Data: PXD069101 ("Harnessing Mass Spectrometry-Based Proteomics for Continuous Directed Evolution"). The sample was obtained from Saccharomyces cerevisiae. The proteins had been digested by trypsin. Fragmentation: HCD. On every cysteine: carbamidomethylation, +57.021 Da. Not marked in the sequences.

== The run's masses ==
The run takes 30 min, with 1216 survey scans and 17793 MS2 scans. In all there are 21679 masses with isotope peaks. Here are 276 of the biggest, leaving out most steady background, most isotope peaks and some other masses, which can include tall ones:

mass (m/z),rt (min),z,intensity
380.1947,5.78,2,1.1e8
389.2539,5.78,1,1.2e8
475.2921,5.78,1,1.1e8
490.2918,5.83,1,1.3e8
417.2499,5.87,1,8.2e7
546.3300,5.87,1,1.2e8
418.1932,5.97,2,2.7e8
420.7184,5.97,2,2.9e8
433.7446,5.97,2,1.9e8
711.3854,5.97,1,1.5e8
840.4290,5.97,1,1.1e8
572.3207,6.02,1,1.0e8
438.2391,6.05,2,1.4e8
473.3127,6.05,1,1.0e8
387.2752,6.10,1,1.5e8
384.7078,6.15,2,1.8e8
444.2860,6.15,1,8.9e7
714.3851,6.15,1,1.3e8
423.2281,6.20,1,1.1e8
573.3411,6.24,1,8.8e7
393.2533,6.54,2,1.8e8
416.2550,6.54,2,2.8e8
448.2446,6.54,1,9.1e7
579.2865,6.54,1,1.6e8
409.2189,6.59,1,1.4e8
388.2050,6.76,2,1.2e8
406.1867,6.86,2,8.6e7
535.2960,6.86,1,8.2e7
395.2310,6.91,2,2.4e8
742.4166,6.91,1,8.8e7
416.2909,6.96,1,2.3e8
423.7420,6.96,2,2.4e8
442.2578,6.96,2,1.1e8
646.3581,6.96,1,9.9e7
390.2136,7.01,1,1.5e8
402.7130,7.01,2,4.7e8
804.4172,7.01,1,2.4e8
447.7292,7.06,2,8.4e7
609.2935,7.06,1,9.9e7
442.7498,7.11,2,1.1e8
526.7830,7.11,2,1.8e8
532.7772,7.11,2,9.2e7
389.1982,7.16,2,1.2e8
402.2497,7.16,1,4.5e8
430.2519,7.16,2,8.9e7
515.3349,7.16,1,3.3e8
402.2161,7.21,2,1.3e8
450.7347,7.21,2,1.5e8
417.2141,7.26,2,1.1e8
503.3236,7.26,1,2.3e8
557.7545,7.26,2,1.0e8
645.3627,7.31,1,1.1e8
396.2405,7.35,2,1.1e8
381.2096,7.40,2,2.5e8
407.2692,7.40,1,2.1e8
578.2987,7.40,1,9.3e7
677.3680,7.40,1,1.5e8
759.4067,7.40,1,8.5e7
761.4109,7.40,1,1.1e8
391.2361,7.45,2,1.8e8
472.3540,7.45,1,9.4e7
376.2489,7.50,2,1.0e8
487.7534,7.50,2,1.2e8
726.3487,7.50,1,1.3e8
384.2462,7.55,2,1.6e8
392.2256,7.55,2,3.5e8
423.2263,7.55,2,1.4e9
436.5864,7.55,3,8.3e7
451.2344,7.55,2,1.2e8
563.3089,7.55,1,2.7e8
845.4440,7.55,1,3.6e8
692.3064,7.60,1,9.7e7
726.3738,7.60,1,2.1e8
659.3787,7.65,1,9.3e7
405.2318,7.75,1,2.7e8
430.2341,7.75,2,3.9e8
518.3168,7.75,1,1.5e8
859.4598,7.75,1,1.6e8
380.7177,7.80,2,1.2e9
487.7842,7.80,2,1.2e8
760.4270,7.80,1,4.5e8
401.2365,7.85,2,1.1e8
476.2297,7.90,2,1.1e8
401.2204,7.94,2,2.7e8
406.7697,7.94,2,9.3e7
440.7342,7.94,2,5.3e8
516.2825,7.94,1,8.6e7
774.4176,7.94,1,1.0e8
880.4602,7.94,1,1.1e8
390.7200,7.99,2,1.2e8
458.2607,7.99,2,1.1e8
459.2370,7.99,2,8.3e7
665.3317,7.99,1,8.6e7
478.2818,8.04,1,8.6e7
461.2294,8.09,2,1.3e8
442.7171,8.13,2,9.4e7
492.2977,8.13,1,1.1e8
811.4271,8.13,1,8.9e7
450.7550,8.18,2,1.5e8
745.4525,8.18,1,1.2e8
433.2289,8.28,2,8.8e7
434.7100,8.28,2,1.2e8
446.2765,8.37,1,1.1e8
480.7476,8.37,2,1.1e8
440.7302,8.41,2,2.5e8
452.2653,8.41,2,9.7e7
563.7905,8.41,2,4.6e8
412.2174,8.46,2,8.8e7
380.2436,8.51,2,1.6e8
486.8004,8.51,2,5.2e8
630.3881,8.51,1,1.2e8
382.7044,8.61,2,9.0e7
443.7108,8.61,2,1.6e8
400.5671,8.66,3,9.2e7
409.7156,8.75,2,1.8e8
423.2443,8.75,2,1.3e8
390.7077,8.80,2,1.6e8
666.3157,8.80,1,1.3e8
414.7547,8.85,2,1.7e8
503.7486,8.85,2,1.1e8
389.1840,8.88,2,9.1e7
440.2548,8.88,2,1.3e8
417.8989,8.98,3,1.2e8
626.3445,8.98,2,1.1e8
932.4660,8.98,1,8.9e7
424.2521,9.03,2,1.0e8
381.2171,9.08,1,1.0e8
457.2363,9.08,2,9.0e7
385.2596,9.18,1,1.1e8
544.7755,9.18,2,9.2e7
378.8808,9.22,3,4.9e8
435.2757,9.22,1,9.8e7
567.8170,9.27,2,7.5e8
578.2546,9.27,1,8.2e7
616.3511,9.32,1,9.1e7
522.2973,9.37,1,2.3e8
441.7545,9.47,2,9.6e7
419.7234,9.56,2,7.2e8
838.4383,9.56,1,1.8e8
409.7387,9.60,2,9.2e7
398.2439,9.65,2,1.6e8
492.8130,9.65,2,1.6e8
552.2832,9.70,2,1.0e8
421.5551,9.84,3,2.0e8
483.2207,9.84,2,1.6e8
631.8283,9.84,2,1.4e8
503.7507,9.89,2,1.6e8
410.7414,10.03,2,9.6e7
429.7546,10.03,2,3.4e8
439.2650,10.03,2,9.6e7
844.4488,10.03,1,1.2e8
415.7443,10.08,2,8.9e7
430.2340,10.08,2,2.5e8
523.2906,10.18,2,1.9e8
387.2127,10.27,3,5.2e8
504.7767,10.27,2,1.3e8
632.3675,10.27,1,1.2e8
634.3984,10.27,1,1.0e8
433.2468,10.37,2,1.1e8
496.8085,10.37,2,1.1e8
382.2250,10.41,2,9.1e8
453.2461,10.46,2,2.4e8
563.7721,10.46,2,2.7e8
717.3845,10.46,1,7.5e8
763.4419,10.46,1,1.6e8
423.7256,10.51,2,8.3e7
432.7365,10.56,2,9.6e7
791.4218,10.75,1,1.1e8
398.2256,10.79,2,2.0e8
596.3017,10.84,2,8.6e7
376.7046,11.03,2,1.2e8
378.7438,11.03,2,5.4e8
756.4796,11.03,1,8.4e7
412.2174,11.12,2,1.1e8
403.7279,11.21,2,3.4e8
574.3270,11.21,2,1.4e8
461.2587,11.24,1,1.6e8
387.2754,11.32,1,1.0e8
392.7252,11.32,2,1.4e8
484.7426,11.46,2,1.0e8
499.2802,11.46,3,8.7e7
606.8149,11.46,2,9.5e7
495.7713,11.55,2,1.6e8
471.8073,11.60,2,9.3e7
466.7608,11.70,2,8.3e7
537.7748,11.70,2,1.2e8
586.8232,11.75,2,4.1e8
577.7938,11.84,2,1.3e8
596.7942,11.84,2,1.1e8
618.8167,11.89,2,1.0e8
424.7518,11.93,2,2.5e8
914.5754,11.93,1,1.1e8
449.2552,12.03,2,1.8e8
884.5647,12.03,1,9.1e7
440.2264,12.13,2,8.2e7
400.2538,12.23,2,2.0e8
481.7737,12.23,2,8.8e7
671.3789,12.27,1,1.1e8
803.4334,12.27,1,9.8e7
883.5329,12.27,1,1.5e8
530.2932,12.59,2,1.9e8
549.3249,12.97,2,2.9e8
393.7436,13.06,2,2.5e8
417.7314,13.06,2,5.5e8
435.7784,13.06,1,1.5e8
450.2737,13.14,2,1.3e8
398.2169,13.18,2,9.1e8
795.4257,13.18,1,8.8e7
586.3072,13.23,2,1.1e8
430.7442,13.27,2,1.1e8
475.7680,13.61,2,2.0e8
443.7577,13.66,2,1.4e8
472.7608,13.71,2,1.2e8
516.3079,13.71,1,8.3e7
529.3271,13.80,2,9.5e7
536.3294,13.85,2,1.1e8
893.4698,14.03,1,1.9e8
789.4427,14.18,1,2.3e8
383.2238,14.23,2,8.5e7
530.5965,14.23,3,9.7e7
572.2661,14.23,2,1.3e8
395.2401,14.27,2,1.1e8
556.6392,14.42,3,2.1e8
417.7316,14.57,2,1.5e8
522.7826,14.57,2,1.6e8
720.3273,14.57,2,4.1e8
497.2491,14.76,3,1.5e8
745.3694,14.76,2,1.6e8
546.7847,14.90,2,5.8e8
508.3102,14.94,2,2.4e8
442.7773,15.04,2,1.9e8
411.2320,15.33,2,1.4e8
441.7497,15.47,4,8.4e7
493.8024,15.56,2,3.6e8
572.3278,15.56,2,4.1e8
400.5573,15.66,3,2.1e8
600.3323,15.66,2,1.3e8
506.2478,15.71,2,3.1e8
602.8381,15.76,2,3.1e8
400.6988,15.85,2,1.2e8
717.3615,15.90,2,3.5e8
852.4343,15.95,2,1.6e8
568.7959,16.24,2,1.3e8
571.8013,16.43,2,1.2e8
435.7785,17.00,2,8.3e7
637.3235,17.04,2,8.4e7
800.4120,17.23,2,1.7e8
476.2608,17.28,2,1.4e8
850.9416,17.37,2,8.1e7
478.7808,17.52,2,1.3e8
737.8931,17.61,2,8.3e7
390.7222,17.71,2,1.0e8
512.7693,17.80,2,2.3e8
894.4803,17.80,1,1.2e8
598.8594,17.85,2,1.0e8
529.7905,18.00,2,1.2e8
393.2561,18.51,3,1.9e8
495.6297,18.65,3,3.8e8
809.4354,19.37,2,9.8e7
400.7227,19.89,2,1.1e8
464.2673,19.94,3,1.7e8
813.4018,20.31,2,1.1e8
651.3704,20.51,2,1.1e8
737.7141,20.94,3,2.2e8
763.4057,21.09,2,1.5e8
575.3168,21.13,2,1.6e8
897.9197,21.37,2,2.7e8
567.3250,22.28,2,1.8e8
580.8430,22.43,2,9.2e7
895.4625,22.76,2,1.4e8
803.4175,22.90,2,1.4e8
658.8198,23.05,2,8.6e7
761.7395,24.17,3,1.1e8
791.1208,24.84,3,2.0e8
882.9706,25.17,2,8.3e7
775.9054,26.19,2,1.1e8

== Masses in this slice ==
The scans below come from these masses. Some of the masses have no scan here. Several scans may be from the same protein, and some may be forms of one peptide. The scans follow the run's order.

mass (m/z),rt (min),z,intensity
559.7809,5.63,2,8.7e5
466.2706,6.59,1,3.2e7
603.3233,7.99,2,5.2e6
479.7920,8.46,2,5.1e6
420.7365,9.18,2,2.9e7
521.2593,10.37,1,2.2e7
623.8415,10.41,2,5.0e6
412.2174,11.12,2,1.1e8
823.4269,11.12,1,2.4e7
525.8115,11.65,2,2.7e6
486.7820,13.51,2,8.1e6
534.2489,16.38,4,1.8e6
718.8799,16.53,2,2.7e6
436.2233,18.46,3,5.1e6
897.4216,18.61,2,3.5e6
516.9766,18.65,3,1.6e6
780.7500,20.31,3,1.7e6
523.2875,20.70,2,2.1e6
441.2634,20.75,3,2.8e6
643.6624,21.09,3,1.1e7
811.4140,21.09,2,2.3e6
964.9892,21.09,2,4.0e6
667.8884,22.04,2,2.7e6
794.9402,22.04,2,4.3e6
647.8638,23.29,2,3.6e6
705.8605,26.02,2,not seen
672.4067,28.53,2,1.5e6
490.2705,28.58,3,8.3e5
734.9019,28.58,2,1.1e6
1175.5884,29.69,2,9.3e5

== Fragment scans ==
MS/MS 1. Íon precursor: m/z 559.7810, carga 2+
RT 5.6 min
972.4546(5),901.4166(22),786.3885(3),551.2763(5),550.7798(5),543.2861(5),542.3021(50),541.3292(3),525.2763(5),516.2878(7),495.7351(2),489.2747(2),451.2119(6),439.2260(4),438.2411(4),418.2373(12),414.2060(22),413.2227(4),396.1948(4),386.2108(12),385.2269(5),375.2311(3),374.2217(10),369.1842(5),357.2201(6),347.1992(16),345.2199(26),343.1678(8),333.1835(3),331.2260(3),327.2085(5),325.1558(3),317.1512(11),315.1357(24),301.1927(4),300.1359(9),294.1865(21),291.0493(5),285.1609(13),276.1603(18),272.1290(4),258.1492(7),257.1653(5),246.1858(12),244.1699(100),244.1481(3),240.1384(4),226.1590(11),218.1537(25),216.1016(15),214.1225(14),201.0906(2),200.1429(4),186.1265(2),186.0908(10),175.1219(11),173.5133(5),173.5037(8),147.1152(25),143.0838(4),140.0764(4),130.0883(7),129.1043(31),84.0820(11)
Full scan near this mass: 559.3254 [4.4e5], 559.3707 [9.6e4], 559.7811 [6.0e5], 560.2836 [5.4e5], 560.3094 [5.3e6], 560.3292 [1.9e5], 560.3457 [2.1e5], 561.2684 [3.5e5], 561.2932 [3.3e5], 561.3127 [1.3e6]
Peaks accounted for:
  147.1152 y1 +K
  218.1537 y2 +A
  333.1835 y3 +D
  495.7351 y8 2+
  786.3885 b6
  901.4166 b7 +D
  451.2119 b7 2+
  972.4546 b8 +A
  129.1043 y1-H2O
  130.0883 y1-NH3
  200.1429 y2-H2O
  550.7798 precursor-H2O 2+
  551.2763 precursor-NH3 2+
  84.0820 K-NH3 immonium
Sequence: KRNEEEDAK (0.90)

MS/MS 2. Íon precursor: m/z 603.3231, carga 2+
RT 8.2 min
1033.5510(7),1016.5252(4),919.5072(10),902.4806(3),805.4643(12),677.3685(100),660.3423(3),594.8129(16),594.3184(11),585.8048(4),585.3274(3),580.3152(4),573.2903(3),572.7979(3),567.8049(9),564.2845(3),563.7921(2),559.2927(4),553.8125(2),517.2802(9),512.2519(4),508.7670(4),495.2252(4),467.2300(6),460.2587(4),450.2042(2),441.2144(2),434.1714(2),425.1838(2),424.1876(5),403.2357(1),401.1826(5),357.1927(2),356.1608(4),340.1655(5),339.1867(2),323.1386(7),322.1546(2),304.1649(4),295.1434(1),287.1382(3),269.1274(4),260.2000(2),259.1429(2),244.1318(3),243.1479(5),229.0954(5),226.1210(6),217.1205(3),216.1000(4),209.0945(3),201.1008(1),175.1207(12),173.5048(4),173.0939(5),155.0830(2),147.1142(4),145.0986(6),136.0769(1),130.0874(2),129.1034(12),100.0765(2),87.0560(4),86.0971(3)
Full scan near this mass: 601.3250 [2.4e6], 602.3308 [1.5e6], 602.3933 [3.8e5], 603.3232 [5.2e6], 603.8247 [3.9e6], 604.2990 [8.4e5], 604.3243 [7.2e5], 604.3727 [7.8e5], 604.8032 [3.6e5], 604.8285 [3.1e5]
Peaks accounted for:
  175.1207 y1 +R
  304.1649 y2 +E
  467.2300 y3 +Y
  580.3152 y4 +L
  677.3685 y5 +P
  339.1867 y5 2+
  805.4643 y6 +K
  403.2357 y6 2+
  919.5072 y7 +N
  460.2587 y7 2+
  1033.5510 y8 +N
  517.2802 y8 2+
  567.8049 y9 2+ +T
  173.0939 b2 +AT
  287.1382 b3 +N
  401.1826 b4 +N
  902.4806 b8
  450.2042 y3-NH3
  660.3423 y5-NH3
  1016.5252 y8-NH3
  508.7670 y8-NH3 2+
  559.2927 y9-NH3 2+
  155.0830 b2-H2O
  269.1274 b3-H2O
  512.2519 b5-NH3
  145.0986 a2
  259.1429 a3
  594.3184 precursor-H2O 2+
  594.8129 precursor-NH3 2+
  201.1008 internal NN-CO
  216.1000 internal TN
  229.0954 internal NN
  243.1479 internal NK
  357.1927 internal NNK
  86.0971 L/I immonium
  87.0560 N immonium
  136.0769 Y immonium
Sequence: ATNNKPLYER (0.99)

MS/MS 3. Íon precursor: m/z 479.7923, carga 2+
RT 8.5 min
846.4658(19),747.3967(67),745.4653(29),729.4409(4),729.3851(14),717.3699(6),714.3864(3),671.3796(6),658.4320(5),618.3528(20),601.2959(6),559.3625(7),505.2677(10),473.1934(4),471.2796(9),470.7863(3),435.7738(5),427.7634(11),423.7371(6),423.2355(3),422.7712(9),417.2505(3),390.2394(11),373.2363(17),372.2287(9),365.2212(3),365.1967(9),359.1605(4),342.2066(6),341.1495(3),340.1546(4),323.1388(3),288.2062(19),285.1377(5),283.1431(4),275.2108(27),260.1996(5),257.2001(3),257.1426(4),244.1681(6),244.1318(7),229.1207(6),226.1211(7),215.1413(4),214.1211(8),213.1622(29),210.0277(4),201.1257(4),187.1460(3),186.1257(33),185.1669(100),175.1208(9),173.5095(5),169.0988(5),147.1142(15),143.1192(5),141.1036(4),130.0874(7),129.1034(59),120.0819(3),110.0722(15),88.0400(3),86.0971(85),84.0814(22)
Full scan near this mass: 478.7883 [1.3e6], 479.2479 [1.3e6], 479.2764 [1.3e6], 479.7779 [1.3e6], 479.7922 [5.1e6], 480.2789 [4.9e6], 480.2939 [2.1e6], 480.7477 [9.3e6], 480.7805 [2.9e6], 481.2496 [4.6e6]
Peaks accounted for:
  175.1208 y1 +R
  288.2062 y2 +I
  365.2212 y7 2+
  671.3796 b7
  470.7863 precursor-H2O 2+
  471.2796 precursor-NH3 2+
  84.0814 K-NH3 immonium
  86.0971 L/I immonium
Sequence: KTPLSGSIR (0.50); alternatively NVILERSK (0.10)
The fragments do not clearly separate these candidates.

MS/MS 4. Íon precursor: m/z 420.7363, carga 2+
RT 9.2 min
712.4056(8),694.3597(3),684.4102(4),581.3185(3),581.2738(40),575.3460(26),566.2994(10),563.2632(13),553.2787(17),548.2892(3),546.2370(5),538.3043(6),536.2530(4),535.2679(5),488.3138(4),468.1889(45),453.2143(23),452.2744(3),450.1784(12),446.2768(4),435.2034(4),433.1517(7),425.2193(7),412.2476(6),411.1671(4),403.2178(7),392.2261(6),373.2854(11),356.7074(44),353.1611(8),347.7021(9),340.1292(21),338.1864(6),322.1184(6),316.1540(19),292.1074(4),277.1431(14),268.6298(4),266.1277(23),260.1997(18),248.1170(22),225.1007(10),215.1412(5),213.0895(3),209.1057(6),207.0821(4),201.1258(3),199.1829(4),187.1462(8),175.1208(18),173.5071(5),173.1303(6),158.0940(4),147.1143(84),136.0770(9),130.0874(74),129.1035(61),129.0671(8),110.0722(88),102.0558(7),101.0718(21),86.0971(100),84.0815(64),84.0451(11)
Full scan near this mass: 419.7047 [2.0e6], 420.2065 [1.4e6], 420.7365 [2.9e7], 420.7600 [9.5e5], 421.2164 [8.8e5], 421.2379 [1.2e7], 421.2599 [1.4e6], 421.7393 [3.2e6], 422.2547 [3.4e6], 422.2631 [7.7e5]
Peaks accounted for:
  147.1143 y1 +K
  260.1997 y2 +I
  373.2854 y3 +I
  712.4056 y6 +DSH
  356.7074 y6 2+
  468.1889 b4
  581.2738 b5 +I
  694.3597 b6 +I
  129.1035 y1-H2O
  130.0874 y1-NH3
  347.7021 y6-H2O 2+
  450.1784 b4-H2O
  563.2632 b5-H2O
  101.0718 a1
  553.2787 a5
  225.1007 internal SH
  322.1184 internal DSH-H2O
  338.1864 internal SHI
  340.1292 internal DSH
  453.2143 internal DSHI
  84.0451 Q-NH3 immonium
  84.0815 K-NH3 immonium
  86.0971 L/I immonium
  110.0722 H immonium
Sequence: QDSHIIK (0.70)

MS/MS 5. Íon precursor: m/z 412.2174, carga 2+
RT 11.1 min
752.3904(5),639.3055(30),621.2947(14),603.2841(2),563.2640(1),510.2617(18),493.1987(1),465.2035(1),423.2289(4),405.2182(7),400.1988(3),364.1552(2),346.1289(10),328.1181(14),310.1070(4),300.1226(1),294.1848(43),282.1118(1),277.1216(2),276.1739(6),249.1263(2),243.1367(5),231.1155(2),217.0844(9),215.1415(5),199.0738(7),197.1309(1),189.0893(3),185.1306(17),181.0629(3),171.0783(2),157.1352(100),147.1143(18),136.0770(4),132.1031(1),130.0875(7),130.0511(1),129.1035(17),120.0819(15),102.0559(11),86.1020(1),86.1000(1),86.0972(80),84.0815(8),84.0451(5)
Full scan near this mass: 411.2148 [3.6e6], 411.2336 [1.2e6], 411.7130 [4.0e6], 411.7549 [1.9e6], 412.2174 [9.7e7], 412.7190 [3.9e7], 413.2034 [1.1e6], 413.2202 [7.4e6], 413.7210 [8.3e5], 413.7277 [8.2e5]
Peaks accounted for:
  147.1143 y1 +K
  294.1848 y2 +F
  423.2289 y3 +E
  510.2617 y4 +S
  639.3055 y5 +E
  752.3904 y6 +L
  185.1306 b2 +AL
  129.1035 y1-H2O
  130.0875 y1-NH3
  276.1739 y2-H2O
  405.2182 y3-H2O
  621.2947 y5-H2O
  157.1352 a2
  189.0893 internal ES-CO
  199.0738 internal ES-H2O
  215.1415 internal LE-CO
  217.0844 internal ES
  243.1367 internal LE
  249.1263 internal EF-CO
  277.1216 internal EF
  328.1181 internal ESE-H2O
  346.1289 internal ESE
  364.1552 internal SEF
  493.1987 internal ESEF
  84.0451 E-H2O immonium
  84.0815 K-NH3 immonium
  86.0972 L/I immonium
  102.0559 E immonium
  120.0819 F immonium
Sequence: ALESEFK (0.99)

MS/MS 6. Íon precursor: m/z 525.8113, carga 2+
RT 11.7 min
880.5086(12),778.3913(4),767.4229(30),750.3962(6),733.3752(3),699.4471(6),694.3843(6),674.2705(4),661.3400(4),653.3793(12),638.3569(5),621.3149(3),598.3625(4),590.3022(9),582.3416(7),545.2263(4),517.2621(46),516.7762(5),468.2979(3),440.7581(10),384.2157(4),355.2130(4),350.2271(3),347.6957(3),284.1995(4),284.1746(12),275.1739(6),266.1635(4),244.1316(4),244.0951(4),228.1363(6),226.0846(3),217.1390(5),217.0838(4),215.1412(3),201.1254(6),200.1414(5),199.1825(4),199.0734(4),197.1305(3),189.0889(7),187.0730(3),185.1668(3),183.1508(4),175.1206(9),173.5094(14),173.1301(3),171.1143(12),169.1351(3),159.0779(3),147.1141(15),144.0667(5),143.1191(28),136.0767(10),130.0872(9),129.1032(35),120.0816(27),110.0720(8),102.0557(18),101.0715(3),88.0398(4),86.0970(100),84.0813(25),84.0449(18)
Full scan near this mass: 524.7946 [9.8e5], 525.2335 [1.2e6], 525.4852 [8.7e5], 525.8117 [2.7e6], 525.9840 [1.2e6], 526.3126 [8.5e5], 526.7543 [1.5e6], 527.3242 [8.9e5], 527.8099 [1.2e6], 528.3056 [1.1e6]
Peaks accounted for:
  147.1141 y1 +K
  284.1746 y2 +H
  355.2130 y3 +A
  468.2979 y4 +L
  582.3416 y5 +N
  653.3793 y6 +A
  767.4229 y7 +N
  384.2157 y7 2+
  880.5086 y8 +I
  440.7581 y8 2+
  171.1143 b2 +GL
  284.1995 b3 +I
  129.1032 y1-H2O
  130.0872 y1-NH3
  266.1635 y2-H2O
  750.3962 y7-NH3
  143.1191 a2
  200.1414 internal IN-CO
  228.1363 internal IN
  84.0813 K-NH3 immonium
  86.0970 L/I immonium
  110.0720 H immonium
Sequence: GLINANLAHK (0.99)

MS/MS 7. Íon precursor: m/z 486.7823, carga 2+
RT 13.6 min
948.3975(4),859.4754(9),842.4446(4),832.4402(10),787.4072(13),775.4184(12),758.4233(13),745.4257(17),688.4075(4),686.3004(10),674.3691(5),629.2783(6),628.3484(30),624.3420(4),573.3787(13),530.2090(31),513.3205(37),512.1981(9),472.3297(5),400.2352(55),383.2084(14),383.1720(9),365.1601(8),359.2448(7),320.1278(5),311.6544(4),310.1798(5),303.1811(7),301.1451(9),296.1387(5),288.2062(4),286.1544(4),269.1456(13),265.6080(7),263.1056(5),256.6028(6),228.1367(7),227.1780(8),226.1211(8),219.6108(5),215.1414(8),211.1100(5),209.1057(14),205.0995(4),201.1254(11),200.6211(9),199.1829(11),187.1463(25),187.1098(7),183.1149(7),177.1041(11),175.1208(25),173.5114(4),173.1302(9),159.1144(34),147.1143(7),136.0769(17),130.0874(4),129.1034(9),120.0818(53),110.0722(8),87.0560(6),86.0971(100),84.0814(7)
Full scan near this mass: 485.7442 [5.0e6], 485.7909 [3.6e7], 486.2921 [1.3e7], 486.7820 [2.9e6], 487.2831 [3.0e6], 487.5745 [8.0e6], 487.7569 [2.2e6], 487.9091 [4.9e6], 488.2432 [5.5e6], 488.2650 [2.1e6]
Peaks accounted for:
  175.1208 y1 +R
  288.2062 y2 +L
  359.2448 y3 +A
  472.3297 y4 +L
  573.3787 y5 +T
  688.4075 y6 +D
  745.4257 y7 +G
  859.4754 y8 +N
  228.1367 b2 +LN
  842.4446 y8-NH3
  211.1100 b2-NH3
  86.0971 L/I immonium
  87.0560 N immonium
Sequence: LNGDTLALR (0.99)

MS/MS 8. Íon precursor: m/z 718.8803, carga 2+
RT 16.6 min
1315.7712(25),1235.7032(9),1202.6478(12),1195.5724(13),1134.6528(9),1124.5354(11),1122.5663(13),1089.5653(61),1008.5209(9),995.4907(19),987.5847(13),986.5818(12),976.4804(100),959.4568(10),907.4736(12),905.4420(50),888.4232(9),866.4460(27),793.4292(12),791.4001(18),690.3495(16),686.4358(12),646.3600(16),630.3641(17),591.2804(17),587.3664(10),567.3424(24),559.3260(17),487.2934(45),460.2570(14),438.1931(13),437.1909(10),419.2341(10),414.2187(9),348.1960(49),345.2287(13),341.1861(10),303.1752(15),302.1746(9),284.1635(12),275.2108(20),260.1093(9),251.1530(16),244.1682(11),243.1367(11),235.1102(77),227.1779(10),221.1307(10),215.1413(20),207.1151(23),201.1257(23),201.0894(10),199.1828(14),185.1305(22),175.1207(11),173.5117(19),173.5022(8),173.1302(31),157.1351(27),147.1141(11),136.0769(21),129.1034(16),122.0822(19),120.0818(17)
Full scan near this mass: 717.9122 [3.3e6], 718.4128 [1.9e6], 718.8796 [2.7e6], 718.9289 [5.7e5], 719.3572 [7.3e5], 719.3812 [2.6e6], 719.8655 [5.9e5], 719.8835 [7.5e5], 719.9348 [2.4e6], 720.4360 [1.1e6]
Peaks accounted for:
  175.1207 y1 +R
  591.2804 y5
  690.3495 y6 +V
  791.4001 y7 +T
  905.4420 y8 +N
  976.4804 y9 +A
  1089.5653 y10 +I
  1202.6478 y11 +I
  235.1102 b2 +YA
  348.1960 b3 +I
  646.3600 b6 +IAN
  888.4232 y8-NH3
  959.4568 y9-NH3
  207.1151 a2
  136.0769 Y immonium
Sequence: YAIIANTVEETGR (0.99)

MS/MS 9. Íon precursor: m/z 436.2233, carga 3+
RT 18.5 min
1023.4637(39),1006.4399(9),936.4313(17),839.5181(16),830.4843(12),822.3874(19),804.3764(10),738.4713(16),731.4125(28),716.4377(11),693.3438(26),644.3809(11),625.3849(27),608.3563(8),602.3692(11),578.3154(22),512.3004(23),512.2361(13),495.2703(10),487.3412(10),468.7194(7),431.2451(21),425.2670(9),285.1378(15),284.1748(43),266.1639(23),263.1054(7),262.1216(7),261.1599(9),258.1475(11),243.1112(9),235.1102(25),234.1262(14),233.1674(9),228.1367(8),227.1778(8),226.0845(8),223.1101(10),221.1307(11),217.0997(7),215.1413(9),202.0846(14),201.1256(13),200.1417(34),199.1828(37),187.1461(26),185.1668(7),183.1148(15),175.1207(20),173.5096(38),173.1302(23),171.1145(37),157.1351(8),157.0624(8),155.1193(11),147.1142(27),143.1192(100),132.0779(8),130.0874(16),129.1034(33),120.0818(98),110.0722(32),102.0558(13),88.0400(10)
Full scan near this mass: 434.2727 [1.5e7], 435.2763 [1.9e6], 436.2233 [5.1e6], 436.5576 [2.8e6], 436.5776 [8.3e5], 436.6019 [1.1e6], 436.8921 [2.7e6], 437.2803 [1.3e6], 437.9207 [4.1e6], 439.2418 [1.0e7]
Peaks accounted for:
  147.1142 y1 +K
  284.1748 y2 +H
  431.2451 y3 +F
  578.3154 y4 +F
  693.3438 y5 +D
  822.3874 y6 +E
  936.4313 y7 +N
  468.7194 y7 2+
  1023.4637 y8 +S
  512.2361 y8 2+
  171.1145 b2 +LG
  129.1034 y1-H2O
  130.0874 y1-NH3
  266.1639 y2-H2O
  804.3764 y6-H2O
  1006.4399 y8-NH3
  143.1192 a2
  173.1302 internal LS-CO
  183.1148 internal LS-H2O
  201.1256 internal LS
  202.0846 internal SN
  235.1102 internal DF-CO
  258.1475 internal GLS
  263.1054 internal DF
  285.1378 internal FH
  88.0400 D immonium
  102.0558 E immonium
  110.0722 H immonium
  120.0818 F immonium
Sequence: LGLSNEDFFHK (0.99)

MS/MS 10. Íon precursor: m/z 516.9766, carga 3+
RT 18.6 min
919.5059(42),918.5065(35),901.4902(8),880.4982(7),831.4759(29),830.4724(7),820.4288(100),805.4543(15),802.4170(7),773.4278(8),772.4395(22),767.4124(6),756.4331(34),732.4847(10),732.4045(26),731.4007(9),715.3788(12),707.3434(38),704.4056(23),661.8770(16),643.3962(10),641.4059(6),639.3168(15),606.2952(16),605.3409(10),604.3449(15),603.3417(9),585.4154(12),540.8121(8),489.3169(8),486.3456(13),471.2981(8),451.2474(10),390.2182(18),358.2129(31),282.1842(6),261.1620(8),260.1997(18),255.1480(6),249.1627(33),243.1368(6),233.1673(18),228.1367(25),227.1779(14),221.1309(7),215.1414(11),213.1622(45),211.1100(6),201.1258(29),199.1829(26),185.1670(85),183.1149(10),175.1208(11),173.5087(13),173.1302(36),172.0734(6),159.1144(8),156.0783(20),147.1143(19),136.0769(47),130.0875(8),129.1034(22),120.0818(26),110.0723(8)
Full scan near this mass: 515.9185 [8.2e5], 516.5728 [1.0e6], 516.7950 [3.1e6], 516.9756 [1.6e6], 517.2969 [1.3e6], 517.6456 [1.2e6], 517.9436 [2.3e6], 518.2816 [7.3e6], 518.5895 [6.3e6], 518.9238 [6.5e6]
Peaks accounted for:
  156.0783 y1 +H
  255.1480 y2 +V
  639.3168 y6
  767.4124 y7 +K
  880.4982 y8 +I
  540.8121 y10 2+ +TV
  661.8770 y12 2+ +IE
  227.1779 b2 +IL
  199.1829 a2
  110.0723 H immonium
Sequence: ILIETVIKPSAEVH (0.90)

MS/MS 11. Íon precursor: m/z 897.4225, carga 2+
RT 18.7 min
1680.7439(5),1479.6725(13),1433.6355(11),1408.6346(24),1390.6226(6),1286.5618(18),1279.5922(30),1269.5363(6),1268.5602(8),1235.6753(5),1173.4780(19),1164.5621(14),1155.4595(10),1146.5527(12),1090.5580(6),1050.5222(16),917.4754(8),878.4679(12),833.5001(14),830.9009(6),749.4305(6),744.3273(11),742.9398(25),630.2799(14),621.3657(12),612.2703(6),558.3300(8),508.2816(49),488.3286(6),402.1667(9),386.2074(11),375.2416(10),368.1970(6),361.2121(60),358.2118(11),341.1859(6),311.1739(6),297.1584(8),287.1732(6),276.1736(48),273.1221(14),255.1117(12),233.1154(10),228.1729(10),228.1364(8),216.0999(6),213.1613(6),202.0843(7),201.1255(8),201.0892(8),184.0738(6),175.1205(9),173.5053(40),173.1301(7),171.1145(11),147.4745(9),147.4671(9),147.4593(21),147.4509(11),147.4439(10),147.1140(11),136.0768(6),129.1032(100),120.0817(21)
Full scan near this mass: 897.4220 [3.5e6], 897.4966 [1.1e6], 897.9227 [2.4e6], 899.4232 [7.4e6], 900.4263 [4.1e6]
Peaks accounted for:
  233.1154 y2 +VD
  361.2121 y3 +K
  508.2816 y4 +F
  621.3657 y5 +I
  749.4305 y6 +Q
  878.4679 y7 +E
  1050.5222 y9 +GD
  1164.5621 y10 +N
  1279.5922 y11 +D
  1408.6346 y12 +E
  1479.6725 y13 +A
  1680.7439 y16 +GGS
  171.1145 b2 +LG
  228.1364 b3 +G
  386.2074 b5 +SA
  630.2799 b7 +ED
  744.3273 b8 +N
  1173.4780 b12
  1286.5618 b13 +I
  1433.6355 b14 +F
  830.9009 b16 2+ +KV
  1146.5527 y10-H2O
  1390.6226 y12-H2O
  297.1584 b4-H2O
  368.1970 b5-H2O
  612.2703 b7-H2O
  1155.4595 b12-H2O
  1268.5602 b13-H2O
  1269.5363 b13-NH3
  358.2118 a5
  184.0738 internal GGS-H2O
  201.0892 internal AE
  202.0843 internal GGS
  216.0999 internal GSA
  228.1729 internal KV
  273.1221 internal GGSA
  276.1736 internal FK
  375.2416 internal FKV
  488.3286 internal IFKV
  120.0817 F immonium
Sequence: LGGSAEDNGDEQIFKVD (0.99)

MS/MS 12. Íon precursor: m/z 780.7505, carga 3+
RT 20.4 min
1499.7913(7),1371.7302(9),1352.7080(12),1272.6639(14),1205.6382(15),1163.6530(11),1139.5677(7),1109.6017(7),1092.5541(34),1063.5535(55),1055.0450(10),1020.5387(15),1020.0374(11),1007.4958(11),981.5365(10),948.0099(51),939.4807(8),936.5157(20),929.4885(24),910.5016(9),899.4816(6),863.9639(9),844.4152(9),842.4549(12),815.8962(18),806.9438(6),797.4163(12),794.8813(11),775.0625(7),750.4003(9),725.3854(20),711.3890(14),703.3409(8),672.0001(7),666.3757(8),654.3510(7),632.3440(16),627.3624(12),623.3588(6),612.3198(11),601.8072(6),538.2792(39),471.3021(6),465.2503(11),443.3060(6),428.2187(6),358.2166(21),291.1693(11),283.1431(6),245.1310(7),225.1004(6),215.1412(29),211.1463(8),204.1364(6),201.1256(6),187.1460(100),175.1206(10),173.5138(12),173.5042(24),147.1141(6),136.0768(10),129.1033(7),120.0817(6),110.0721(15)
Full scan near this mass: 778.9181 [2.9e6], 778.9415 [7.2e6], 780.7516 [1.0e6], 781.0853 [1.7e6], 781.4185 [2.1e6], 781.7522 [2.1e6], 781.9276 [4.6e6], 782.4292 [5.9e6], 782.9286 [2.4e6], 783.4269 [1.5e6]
Peaks accounted for:
  175.1206 y1 +R
  538.2792 y4 +PHE
  666.3757 y5 +K
  797.4163 y6 +M
  910.5016 y7 +I
  981.5365 y8 +A
  1109.6017 y9 +Q
  1272.6639 y10 +Y
  1371.7302 y11 +V
  1499.7913 y12 +Q
  750.4003 y12 2+
  806.9438 y13 2+ +L
  863.9639 y14 2+ +N
  899.4816 y15 2+ +A
  948.0099 y16 2+ +P
  1020.0374 y18 2+ +GS
  1063.5535 y19 2+ +S
  215.1412 b2 +TL
  1055.0450 y19-NH3 2+
  428.2187 b5-H2O
  187.1460 a2
  201.1256 internal LS
  283.1431 internal PAN
  623.3588 internal PANLQV
  110.0721 H immonium
  136.0768 Y immonium
  1020.5387 y18 2+ isotope
Sequence: TLSGSPANLQVYQAIMKPHER (0.99)

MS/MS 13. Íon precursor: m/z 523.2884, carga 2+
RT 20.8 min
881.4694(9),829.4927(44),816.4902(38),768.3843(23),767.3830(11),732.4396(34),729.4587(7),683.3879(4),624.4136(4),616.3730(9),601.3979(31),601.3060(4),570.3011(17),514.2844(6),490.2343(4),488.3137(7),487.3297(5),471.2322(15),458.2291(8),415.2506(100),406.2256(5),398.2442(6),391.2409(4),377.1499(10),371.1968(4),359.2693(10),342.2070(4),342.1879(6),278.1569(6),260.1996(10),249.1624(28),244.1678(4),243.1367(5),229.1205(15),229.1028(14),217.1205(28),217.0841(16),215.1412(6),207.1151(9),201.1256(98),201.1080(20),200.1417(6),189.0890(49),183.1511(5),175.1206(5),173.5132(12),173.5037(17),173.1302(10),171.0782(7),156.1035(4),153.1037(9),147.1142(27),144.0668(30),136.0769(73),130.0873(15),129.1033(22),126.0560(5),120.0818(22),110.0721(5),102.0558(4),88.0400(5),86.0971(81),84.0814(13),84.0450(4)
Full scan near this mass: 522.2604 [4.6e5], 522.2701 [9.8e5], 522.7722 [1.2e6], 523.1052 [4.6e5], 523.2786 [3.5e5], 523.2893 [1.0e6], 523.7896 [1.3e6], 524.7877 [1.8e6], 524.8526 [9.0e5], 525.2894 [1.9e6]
Peaks accounted for:
  147.1142 y1 +K
  260.1996 y2 +L
  359.2693 y3 +V
  488.3137 y4 +E
  601.3979 y5 +L
  732.4396 y6 +M
  829.4927 y7 +P
  415.2506 y7 2+
  217.0841 b2 +DT
  129.1033 y1-H2O
  130.0873 y1-NH3
  88.0400 a1
  189.0890 a2
  514.2844 precursor-H2O 2+
  342.1879 internal PML
  342.2070 internal LEV
  471.2322 internal PMLE
  570.3011 internal PMLEV
  683.3879 internal PMLEVL
  84.0450 E-H2O immonium
  84.0814 K-NH3 immonium
  86.0971 L/I immonium
  102.0558 E immonium
Sequence: DTPMLEVLK (0.99)
Probable second peptide in the scan: DISLEQIVK (2+), giving b2 229.1205, y4 487.3297, y5 616.3730, y6 729.4587, y7 816.4902

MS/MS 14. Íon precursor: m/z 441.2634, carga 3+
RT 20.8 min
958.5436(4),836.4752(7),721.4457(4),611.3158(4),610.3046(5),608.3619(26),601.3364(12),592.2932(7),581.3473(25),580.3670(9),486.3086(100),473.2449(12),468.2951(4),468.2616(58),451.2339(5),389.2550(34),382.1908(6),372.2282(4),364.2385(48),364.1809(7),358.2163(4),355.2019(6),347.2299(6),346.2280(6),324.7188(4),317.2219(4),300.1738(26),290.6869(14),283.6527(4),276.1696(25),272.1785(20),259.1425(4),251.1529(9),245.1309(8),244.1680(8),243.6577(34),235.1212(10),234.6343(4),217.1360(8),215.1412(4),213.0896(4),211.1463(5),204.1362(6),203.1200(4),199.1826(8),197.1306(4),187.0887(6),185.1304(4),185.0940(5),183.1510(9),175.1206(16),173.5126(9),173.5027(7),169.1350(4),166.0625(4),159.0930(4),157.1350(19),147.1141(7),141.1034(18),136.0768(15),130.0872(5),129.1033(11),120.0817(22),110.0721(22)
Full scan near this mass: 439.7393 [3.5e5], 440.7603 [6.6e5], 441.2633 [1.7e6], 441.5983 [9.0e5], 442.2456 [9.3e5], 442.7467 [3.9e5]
Peaks accounted for:
  175.1206 y1 +R
  276.1696 y2 +T
  389.2550 y3 +L
  486.3086 y4 +P
  243.6577 y4 2+
  601.3364 y5 +D
  958.5436 y8 +PFI
  364.2385 b3 +LIH
  608.3619 b5 +PF
  721.4457 b6 +I
  836.4752 b7 +D
  259.1425 y2-NH3
  372.2282 y3-NH3
  468.2951 y4-H2O
  346.2280 b3-H2O
  199.1826 a2
  580.3670 a5
  183.1510 internal PL-CO
  185.0940 internal DP-CO
  197.1306 internal LT-H2O
  211.1463 internal PL
  213.0896 internal DP
  215.1412 internal LT
  217.1360 internal PF-CO
  235.1212 internal HP
  245.1309 internal PF
  251.1529 internal IH
  358.2163 internal PFI
  382.1908 internal HPF
  473.2449 internal PFID
  110.0721 H immonium
  120.0817 F immonium
Sequence: LIHPFIDPLTR (0.99)

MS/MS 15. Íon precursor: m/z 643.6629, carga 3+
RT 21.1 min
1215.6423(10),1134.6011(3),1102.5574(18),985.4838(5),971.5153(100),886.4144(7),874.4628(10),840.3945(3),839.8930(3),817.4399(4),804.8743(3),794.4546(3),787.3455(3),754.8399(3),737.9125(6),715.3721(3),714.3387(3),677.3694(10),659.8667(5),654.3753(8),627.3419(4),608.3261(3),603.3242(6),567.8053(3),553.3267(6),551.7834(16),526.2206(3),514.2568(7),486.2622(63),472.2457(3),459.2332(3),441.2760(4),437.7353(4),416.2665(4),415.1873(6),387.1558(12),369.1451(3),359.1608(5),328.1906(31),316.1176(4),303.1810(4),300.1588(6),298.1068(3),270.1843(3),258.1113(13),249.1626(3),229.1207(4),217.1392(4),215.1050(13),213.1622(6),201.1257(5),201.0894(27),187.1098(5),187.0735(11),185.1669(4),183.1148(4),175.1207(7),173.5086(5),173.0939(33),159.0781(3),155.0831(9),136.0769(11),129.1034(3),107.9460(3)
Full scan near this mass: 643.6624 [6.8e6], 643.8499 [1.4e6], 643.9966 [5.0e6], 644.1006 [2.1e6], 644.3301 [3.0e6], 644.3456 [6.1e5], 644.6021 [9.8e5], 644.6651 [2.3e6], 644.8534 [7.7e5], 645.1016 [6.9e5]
Peaks accounted for:
  175.1207 y1 +R
  303.1810 y2 +Q
  416.2665 y3 +L
  553.3267 y4 +H
  654.3753 y5 +T
  817.4399 y6 +Y
  874.4628 y7 +G
  437.7353 y7 2+
  971.5153 y8 +P
  486.2622 y8 2+
  1102.5574 y9 +M
  551.7834 y9 2+
  1215.6423 y10 +L
  608.3261 y10 2+
  715.3721 y12 2+ +DV
  201.0894 b2 +AE
  258.1113 b3 +G
  387.1558 b4 +E
  714.3387 b7 +IDV
  369.1451 b4-H2O
  173.0939 a2
  359.1608 a4
  155.0831 internal PG
  159.0781 internal EG-CO
  185.1669 internal VL-CO
  187.0735 internal EG
  187.1098 internal DV-CO
  201.1257 internal ID-CO
  213.1622 internal VL
  215.1050 internal DV
  229.1207 internal ID
  298.1068 internal EGE-H2O
  300.1588 internal GEI
  316.1176 internal EGE
  328.1906 internal IDV
  415.1873 internal GEID
  441.2760 internal IDVL
  459.2332 internal DVLM
  136.0769 Y immonium
Sequence: AEGEIDVLMPGYTHLQR (0.99)

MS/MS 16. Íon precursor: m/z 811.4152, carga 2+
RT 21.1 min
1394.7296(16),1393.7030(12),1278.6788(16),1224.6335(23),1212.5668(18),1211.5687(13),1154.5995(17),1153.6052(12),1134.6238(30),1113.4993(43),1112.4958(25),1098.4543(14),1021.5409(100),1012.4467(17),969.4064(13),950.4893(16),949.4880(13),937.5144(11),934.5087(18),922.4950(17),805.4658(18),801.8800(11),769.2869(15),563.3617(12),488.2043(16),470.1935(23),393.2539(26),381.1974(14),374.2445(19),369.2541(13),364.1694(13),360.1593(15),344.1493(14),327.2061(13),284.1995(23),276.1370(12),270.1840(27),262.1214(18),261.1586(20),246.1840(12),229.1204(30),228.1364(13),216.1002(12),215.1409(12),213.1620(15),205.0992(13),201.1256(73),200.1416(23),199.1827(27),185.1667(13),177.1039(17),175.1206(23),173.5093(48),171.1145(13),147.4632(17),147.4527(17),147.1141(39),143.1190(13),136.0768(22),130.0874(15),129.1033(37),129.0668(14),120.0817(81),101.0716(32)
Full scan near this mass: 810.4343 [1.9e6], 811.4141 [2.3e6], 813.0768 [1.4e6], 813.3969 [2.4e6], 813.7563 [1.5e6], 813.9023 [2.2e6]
Peaks accounted for:
  147.1141 y1 +K
  246.1840 y2 +V
  393.2539 y3 +F
  563.3617 y5 +GL
  805.4658 y7 +NQ
  934.5087 y8 +E
  1021.5409 y9 +S
  1134.6238 y10 +I
  1278.6788 y12 +GS
  1393.7030 y13 +D
  229.1204 b2 +DL
  344.1493 b3 +D
  488.2043 b5 +GS
  129.1033 y1-H2O
  130.0874 y1-NH3
  470.1935 b5-H2O
  1211.5687 b12-H2O
  201.1256 a2
  143.1190 internal GL-CO
  171.1145 internal GL
  101.0716 Q immonium
  120.0817 F immonium
  1212.5668 b12-H2O isotope
Sequence: DLDGSISENQGLFVK (0.99)

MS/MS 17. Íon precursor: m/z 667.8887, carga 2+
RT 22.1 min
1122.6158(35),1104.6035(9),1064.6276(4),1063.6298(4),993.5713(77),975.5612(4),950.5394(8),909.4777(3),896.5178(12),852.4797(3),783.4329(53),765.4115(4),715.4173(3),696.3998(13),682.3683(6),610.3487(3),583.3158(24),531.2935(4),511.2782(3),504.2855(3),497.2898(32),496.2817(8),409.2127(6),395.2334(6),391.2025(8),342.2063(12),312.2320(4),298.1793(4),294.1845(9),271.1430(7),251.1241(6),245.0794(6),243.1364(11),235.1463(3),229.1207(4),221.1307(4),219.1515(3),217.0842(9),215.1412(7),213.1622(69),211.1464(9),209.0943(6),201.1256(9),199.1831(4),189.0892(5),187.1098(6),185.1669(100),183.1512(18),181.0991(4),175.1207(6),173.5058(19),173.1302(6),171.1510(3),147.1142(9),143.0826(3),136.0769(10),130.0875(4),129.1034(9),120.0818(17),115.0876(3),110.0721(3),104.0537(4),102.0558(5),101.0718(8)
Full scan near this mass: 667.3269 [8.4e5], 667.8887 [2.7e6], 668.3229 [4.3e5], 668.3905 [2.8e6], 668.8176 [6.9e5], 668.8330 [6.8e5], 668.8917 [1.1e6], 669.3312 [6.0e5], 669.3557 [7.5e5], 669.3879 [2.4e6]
Peaks accounted for:
  147.1142 y1 +K
  294.1845 y2 +F
  395.2334 y3 +T
  496.2817 y4 +T
  583.3158 y5 +S
  696.3998 y6 +L
  783.4329 y7 +S
  896.5178 y8 +I
  993.5713 y9 +P
  497.2898 y9 2+
  1122.6158 y10 +E
  213.1622 b2 +VI
  342.2063 b3 +E
  129.1034 y1-H2O
  130.0875 y1-NH3
  975.5612 y9-H2O
  1104.6035 y10-H2O
  185.1669 a2
  173.1302 internal IS-CO
  183.1512 internal PI-CO
  189.0892 internal ST
  201.1256 internal IS
  211.1464 internal PI
  215.1412 internal IE-CO
  243.1364 internal IE
  298.1793 internal PIS
  102.0558 E immonium
  120.0818 F immonium
Sequence: VIEPISLSTTFK (0.99)

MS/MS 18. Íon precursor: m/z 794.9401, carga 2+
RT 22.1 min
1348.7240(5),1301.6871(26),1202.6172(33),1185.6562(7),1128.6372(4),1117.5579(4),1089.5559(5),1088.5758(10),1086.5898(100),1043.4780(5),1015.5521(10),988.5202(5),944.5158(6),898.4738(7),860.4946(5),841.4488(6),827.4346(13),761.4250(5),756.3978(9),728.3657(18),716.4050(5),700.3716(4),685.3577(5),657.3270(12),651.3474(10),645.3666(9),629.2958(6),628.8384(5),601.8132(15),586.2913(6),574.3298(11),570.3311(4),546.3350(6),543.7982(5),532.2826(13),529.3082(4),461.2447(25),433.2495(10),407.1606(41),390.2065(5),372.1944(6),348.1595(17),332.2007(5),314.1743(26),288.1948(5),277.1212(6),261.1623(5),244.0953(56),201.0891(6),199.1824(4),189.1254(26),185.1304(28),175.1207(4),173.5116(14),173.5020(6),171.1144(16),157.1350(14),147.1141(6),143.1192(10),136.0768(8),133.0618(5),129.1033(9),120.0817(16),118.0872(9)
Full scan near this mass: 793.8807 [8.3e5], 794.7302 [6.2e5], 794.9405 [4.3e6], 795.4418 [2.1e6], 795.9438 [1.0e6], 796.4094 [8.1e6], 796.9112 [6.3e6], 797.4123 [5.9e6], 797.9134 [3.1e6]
Peaks accounted for:
  118.0872 y1 +V
  189.1254 y2 +A
  288.1948 y3 +V
  944.5158 y9
  1015.5521 y10 +A
  1128.6372 y11 +L
  185.1304 b2 +IA
  314.1743 b3 +E
  461.2447 b4 +F
  574.3298 b5 +L
  645.3666 b6 +A
  716.4050 b7 +A
  1088.5758 b10 +DKE
  1202.6172 b11 +N
  601.8132 b11 2+
  1301.6871 b12 +V
  651.3474 b12 2+
  171.1144 y2-H2O
  157.1350 a2
  433.2495 a4
  546.3350 a5
  332.2007 internal FLA
  348.1595 internal AEF
  372.1944 internal KEN
  390.2065 internal EFL
  120.0817 F immonium
Sequence: IAEFLAADKENVVAV (0.99)

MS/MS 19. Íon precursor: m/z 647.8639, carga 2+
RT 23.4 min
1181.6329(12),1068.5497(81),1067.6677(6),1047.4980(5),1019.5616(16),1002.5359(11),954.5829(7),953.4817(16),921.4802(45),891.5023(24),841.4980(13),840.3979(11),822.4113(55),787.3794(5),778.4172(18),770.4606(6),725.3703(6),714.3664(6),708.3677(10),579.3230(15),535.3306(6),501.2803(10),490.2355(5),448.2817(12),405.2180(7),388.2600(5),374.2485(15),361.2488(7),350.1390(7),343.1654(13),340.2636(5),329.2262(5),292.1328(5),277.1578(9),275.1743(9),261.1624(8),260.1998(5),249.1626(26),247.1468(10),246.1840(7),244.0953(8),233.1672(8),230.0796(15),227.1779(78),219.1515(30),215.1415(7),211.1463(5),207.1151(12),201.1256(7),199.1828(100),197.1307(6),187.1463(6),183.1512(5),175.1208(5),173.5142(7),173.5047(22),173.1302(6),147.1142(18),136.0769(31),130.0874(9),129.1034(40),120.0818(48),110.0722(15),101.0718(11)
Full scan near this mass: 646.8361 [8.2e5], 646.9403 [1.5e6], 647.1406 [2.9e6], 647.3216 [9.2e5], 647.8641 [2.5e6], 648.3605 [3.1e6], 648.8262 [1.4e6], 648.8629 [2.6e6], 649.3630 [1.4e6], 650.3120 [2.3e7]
Peaks accounted for:
  147.1142 y1 +K
  260.1998 y2 +L
  361.2488 y3 +T
  448.2817 y4 +S
  579.3230 y5 +M
  708.3677 y6 +E
  822.4113 y7 +N
  921.4802 y8 +V
  1068.5497 y9 +F
  1181.6329 y10 +L
  227.1779 b2 +IL
  374.2485 b3 +F
  129.1034 y1-H2O
  130.0874 y1-NH3
  199.1828 a2
  187.1463 internal TL-CO
  197.1307 internal TL-H2O
  215.1415 internal TL
  219.1515 internal FV-CO
  233.1672 internal LF-CO
  244.0953 internal NE
  247.1468 internal FV
  261.1624 internal LF
  343.1654 internal VNE
  490.2355 internal FVNE
  120.0818 F immonium
Sequence: ILFVNEMSTLK (0.99)
Probable second peptide in the scan: LYQLNEFLGAK (2+), giving y3 275.1743, b2 277.1578, y4 388.2600, b3 405.2180, y5 535.3306, y7 778.4172, y8 891.5023, y9 1019.5616

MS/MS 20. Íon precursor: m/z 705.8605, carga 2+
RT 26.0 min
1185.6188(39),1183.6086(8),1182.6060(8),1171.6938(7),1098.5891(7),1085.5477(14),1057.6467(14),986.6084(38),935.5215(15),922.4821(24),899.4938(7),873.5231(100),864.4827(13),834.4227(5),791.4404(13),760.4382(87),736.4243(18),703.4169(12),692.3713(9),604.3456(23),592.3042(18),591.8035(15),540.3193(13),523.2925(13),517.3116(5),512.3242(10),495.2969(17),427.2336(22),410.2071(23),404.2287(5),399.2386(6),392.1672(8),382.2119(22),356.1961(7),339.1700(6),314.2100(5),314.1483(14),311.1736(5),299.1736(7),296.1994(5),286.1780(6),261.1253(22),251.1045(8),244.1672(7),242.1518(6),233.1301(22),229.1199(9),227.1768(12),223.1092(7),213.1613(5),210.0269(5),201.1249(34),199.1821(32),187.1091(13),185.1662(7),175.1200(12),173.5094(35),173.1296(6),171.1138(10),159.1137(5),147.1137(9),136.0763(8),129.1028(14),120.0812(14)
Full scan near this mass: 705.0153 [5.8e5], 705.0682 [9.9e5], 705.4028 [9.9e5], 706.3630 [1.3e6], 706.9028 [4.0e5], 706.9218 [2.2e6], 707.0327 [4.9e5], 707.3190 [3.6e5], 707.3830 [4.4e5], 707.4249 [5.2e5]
Peaks accounted for:
  147.1137 y1 +K
  692.3713 y6
  791.4404 y7 +V
  922.4821 y8 +M
  1085.5477 y9 +Y
  1182.6060 y10 +P
  591.8035 y10 2+
  229.1199 b2 +DI
  129.1028 y1-H2O
  201.1249 a2
  136.0763 Y immonium
  592.3042 y10 2+ isotope
  1183.6086 y10 isotope
Sequence: DIPYMVSDVMLK (0.90)

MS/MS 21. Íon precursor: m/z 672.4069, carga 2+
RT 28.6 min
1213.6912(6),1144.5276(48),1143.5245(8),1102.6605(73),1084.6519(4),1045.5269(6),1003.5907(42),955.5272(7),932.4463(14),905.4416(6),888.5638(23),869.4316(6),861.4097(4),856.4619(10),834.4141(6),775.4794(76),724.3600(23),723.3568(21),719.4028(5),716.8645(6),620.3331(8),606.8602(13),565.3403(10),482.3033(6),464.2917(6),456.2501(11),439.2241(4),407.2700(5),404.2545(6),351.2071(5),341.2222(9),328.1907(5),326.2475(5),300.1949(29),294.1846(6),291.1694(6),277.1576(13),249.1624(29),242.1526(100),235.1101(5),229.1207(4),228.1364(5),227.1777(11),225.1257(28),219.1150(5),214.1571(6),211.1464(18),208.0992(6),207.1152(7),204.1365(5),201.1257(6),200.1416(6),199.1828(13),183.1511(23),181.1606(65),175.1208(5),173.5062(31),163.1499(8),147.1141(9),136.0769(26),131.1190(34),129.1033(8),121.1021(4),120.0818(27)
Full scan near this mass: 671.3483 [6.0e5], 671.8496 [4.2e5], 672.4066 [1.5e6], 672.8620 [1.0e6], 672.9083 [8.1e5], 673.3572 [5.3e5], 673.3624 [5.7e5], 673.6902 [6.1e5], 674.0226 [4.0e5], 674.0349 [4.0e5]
Peaks accounted for:
  147.1141 y1 +K
  294.1846 y2 +F
  407.2700 y3 +I
  565.3403 y5 +GT
  775.4794 y7 +PL
  888.5638 y8 +L
  1003.5907 y9 +D
  1102.6605 y10 +V
  242.1526 b2 +LQ
  341.2222 b3 +V
  456.2501 b4 +D
  129.1033 y1-H2O
  277.1576 y2-NH3
  1084.6519 y10-H2O
  1213.6912 y11-NH3
  606.8602 y11-H2O 2+
  225.1257 b2-NH3
  439.2241 b4-NH3
  214.1571 a2
  183.1511 internal LP-CO
  200.1416 internal QV-CO
  201.1257 internal DL-CO
  211.1464 internal LP
  228.1364 internal QV
  229.1207 internal DL
  328.1907 internal VDL
  482.3033 internal PLGTI
  120.0818 F immonium
Sequence: LQVDLPLGTIFK (0.99)

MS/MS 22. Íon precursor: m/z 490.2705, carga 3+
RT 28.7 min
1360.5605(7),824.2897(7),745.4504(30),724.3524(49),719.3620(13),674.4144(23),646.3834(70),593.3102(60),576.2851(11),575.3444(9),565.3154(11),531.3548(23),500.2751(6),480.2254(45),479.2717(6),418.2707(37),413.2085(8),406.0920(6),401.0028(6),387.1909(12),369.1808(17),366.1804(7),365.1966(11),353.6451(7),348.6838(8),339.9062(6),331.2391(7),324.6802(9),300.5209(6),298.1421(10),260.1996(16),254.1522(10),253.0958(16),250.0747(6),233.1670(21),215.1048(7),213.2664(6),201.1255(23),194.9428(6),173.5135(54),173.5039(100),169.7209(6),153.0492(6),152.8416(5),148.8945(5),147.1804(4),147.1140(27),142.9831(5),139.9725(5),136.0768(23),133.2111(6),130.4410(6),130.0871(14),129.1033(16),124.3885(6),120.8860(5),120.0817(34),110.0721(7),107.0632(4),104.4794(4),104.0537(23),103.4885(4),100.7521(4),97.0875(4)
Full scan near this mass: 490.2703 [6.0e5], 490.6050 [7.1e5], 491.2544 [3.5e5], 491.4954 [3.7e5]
Peaks accounted for:
  147.1140 y1 +K
  260.1996 y2 +L
  331.2391 y3 +A
  418.2707 y4 +S
  531.3548 y5 +L
  646.3834 y6 +D
  745.4504 y7 +V
  365.1966 b3 +NLH
  480.2254 b4 +D
  593.3102 b5 +I
  724.3524 b6 +M
  129.1033 y1-H2O
  130.0871 y1-NH3
  201.1255 y4-NH3 2+
  576.2851 b5-NH3
  565.3154 a5
  215.1048 internal VD
  253.0958 internal HD
  366.1804 internal LHD
  387.1909 internal DLSA
  104.0537 M immonium
  110.0721 H immonium
Sequence: NLHDIMVDLSALK (0.99)

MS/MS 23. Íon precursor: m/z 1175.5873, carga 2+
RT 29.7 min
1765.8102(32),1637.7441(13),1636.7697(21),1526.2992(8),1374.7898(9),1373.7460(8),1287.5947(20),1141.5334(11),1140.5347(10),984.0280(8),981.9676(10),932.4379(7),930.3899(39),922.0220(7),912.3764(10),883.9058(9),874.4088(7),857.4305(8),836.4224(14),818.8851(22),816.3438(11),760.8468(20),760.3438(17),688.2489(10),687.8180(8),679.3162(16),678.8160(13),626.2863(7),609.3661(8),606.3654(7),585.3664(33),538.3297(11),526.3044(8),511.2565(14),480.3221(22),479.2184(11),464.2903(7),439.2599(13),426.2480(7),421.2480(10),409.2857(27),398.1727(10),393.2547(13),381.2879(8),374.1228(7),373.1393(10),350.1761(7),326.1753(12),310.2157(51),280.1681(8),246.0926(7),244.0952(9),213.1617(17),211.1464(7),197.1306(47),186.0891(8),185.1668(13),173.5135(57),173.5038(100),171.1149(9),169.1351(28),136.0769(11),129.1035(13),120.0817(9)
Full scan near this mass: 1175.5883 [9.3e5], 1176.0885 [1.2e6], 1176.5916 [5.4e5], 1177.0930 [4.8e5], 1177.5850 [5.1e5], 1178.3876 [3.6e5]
Peaks accounted for:
  585.3664 y6
  244.0952 b2 +NE
  373.1393 b3 +E
  688.2489 b6 +EDA
  816.3438 b7 +K
  930.3899 b8 +N
  1140.5347 b10 +PL
  1287.5947 b11 +F
  687.8180 b12 2+ +S
  1636.7697 b14 +YV
  818.8851 b14 2+
  1765.8102 b15 +E
  912.3764 b8-H2O
  678.8160 b12-H2O 2+
  760.3438 b13-H2O 2+
  874.4088 b15-H2O 2+
  310.2157 internal PVL
  326.1753 internal VEP
  350.1761 internal SYV
  374.1228 internal EED
  398.1727 internal FSY
  409.2857 internal PVLV
  439.2599 internal EPVL
  479.2184 internal SYVE
  480.3221 internal PVLVA
  511.2565 internal LFSY
  120.0817 F immonium
  136.0769 Y immonium
  679.3162 b12-H2O 2+ isotope
  760.8468 b13-H2O 2+ isotope
  1141.5334 b10 isotope
Sequence: NEEEDAKNPLFSYVEPVLVAS (0.99)

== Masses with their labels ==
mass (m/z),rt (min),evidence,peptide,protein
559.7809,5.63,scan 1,KRNEEEDAK,RPL31A (or a close relative)
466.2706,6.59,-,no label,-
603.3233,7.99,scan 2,ATNNKPLYER,CYS3
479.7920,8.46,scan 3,KTPLSGSIR (uncertain),"DOT5, if the peptide is right"
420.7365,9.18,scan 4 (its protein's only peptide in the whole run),QDSHIIK (uncertain),"PRI1, if the peptide is right (rests on one peptide)"
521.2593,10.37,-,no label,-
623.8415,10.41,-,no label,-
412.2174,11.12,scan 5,ALESEFK,SHM2
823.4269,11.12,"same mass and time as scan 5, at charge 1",ALESEFK,SHM2
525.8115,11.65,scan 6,GLINANLAHK,HEM2
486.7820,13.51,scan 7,LNGDTLALR,PCM1
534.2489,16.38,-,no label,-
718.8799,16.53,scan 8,YAIIANTVEETGR,SAC1
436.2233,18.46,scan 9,LGLSNEDFFHK,SAC1
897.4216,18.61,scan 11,LGGSAEDNGDEQIFKVD,YMR315W
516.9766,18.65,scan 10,ILIETVIKPSAEVH,VMA10
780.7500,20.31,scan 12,TLSGSPANLQVYQAIMKPHER,SHM2
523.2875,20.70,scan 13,DTPMLEVLK,HIS7
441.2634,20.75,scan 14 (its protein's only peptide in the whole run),LIHPFIDPLTR,PDR16 (rests on one peptide)
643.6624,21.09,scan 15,AEGEIDVLMPGYTHLQR,ARG4
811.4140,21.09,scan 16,DLDGSISENQGLFVK,PGM1
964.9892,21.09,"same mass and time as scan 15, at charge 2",AEGEIDVLMPGYTHLQR,ARG4
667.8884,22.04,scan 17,VIEPISLSTTFK,CYS3
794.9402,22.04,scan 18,IAEFLAADKENVVAV,CYS3
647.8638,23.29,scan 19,ILFVNEMSTLK,GCV2
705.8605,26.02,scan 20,DIPYMVSDVMLK,YMR027W
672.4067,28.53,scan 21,LQVDLPLGTIFK,LYS2
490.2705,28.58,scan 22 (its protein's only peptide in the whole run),NLHDIMVDLSALK,RPF2 (rests on one peptide)
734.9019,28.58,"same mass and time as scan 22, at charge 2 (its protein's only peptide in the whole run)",NLHDIMVDLSALK,RPF2 (rests on one peptide)
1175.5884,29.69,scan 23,NEEEDAKNPLFSYVEPVLVAS,RPL31A (or a close relative)

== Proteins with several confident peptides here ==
- Scans 1 and 23: 2 peptides of Large ribosomal subunit protein eL31A (RPL31A, P0C2H8). These scans cover residues 78-100 of its 113 residues. Each could also come from a close relative.
- Scans 2, 17 and 18: 3 peptides of Cystathionine gamma-lyase (CYS3, P31373). These scans cover residues 26-37, 218-227 and 268-282 of its 394 residues.
- Scans 5 and 12: 2 peptides of Serine hydroxymethyltransferase, cytosolic (SHM2, P37291). These scans cover residues 108-128 and 328-334 of its 469 residues.
- Scans 8 and 9: 2 peptides of Phosphatidylinositol-3-phosphatase SAC1 (SAC1, P32368). These scans cover residues 69-81 and 359-369 of its 623 residues.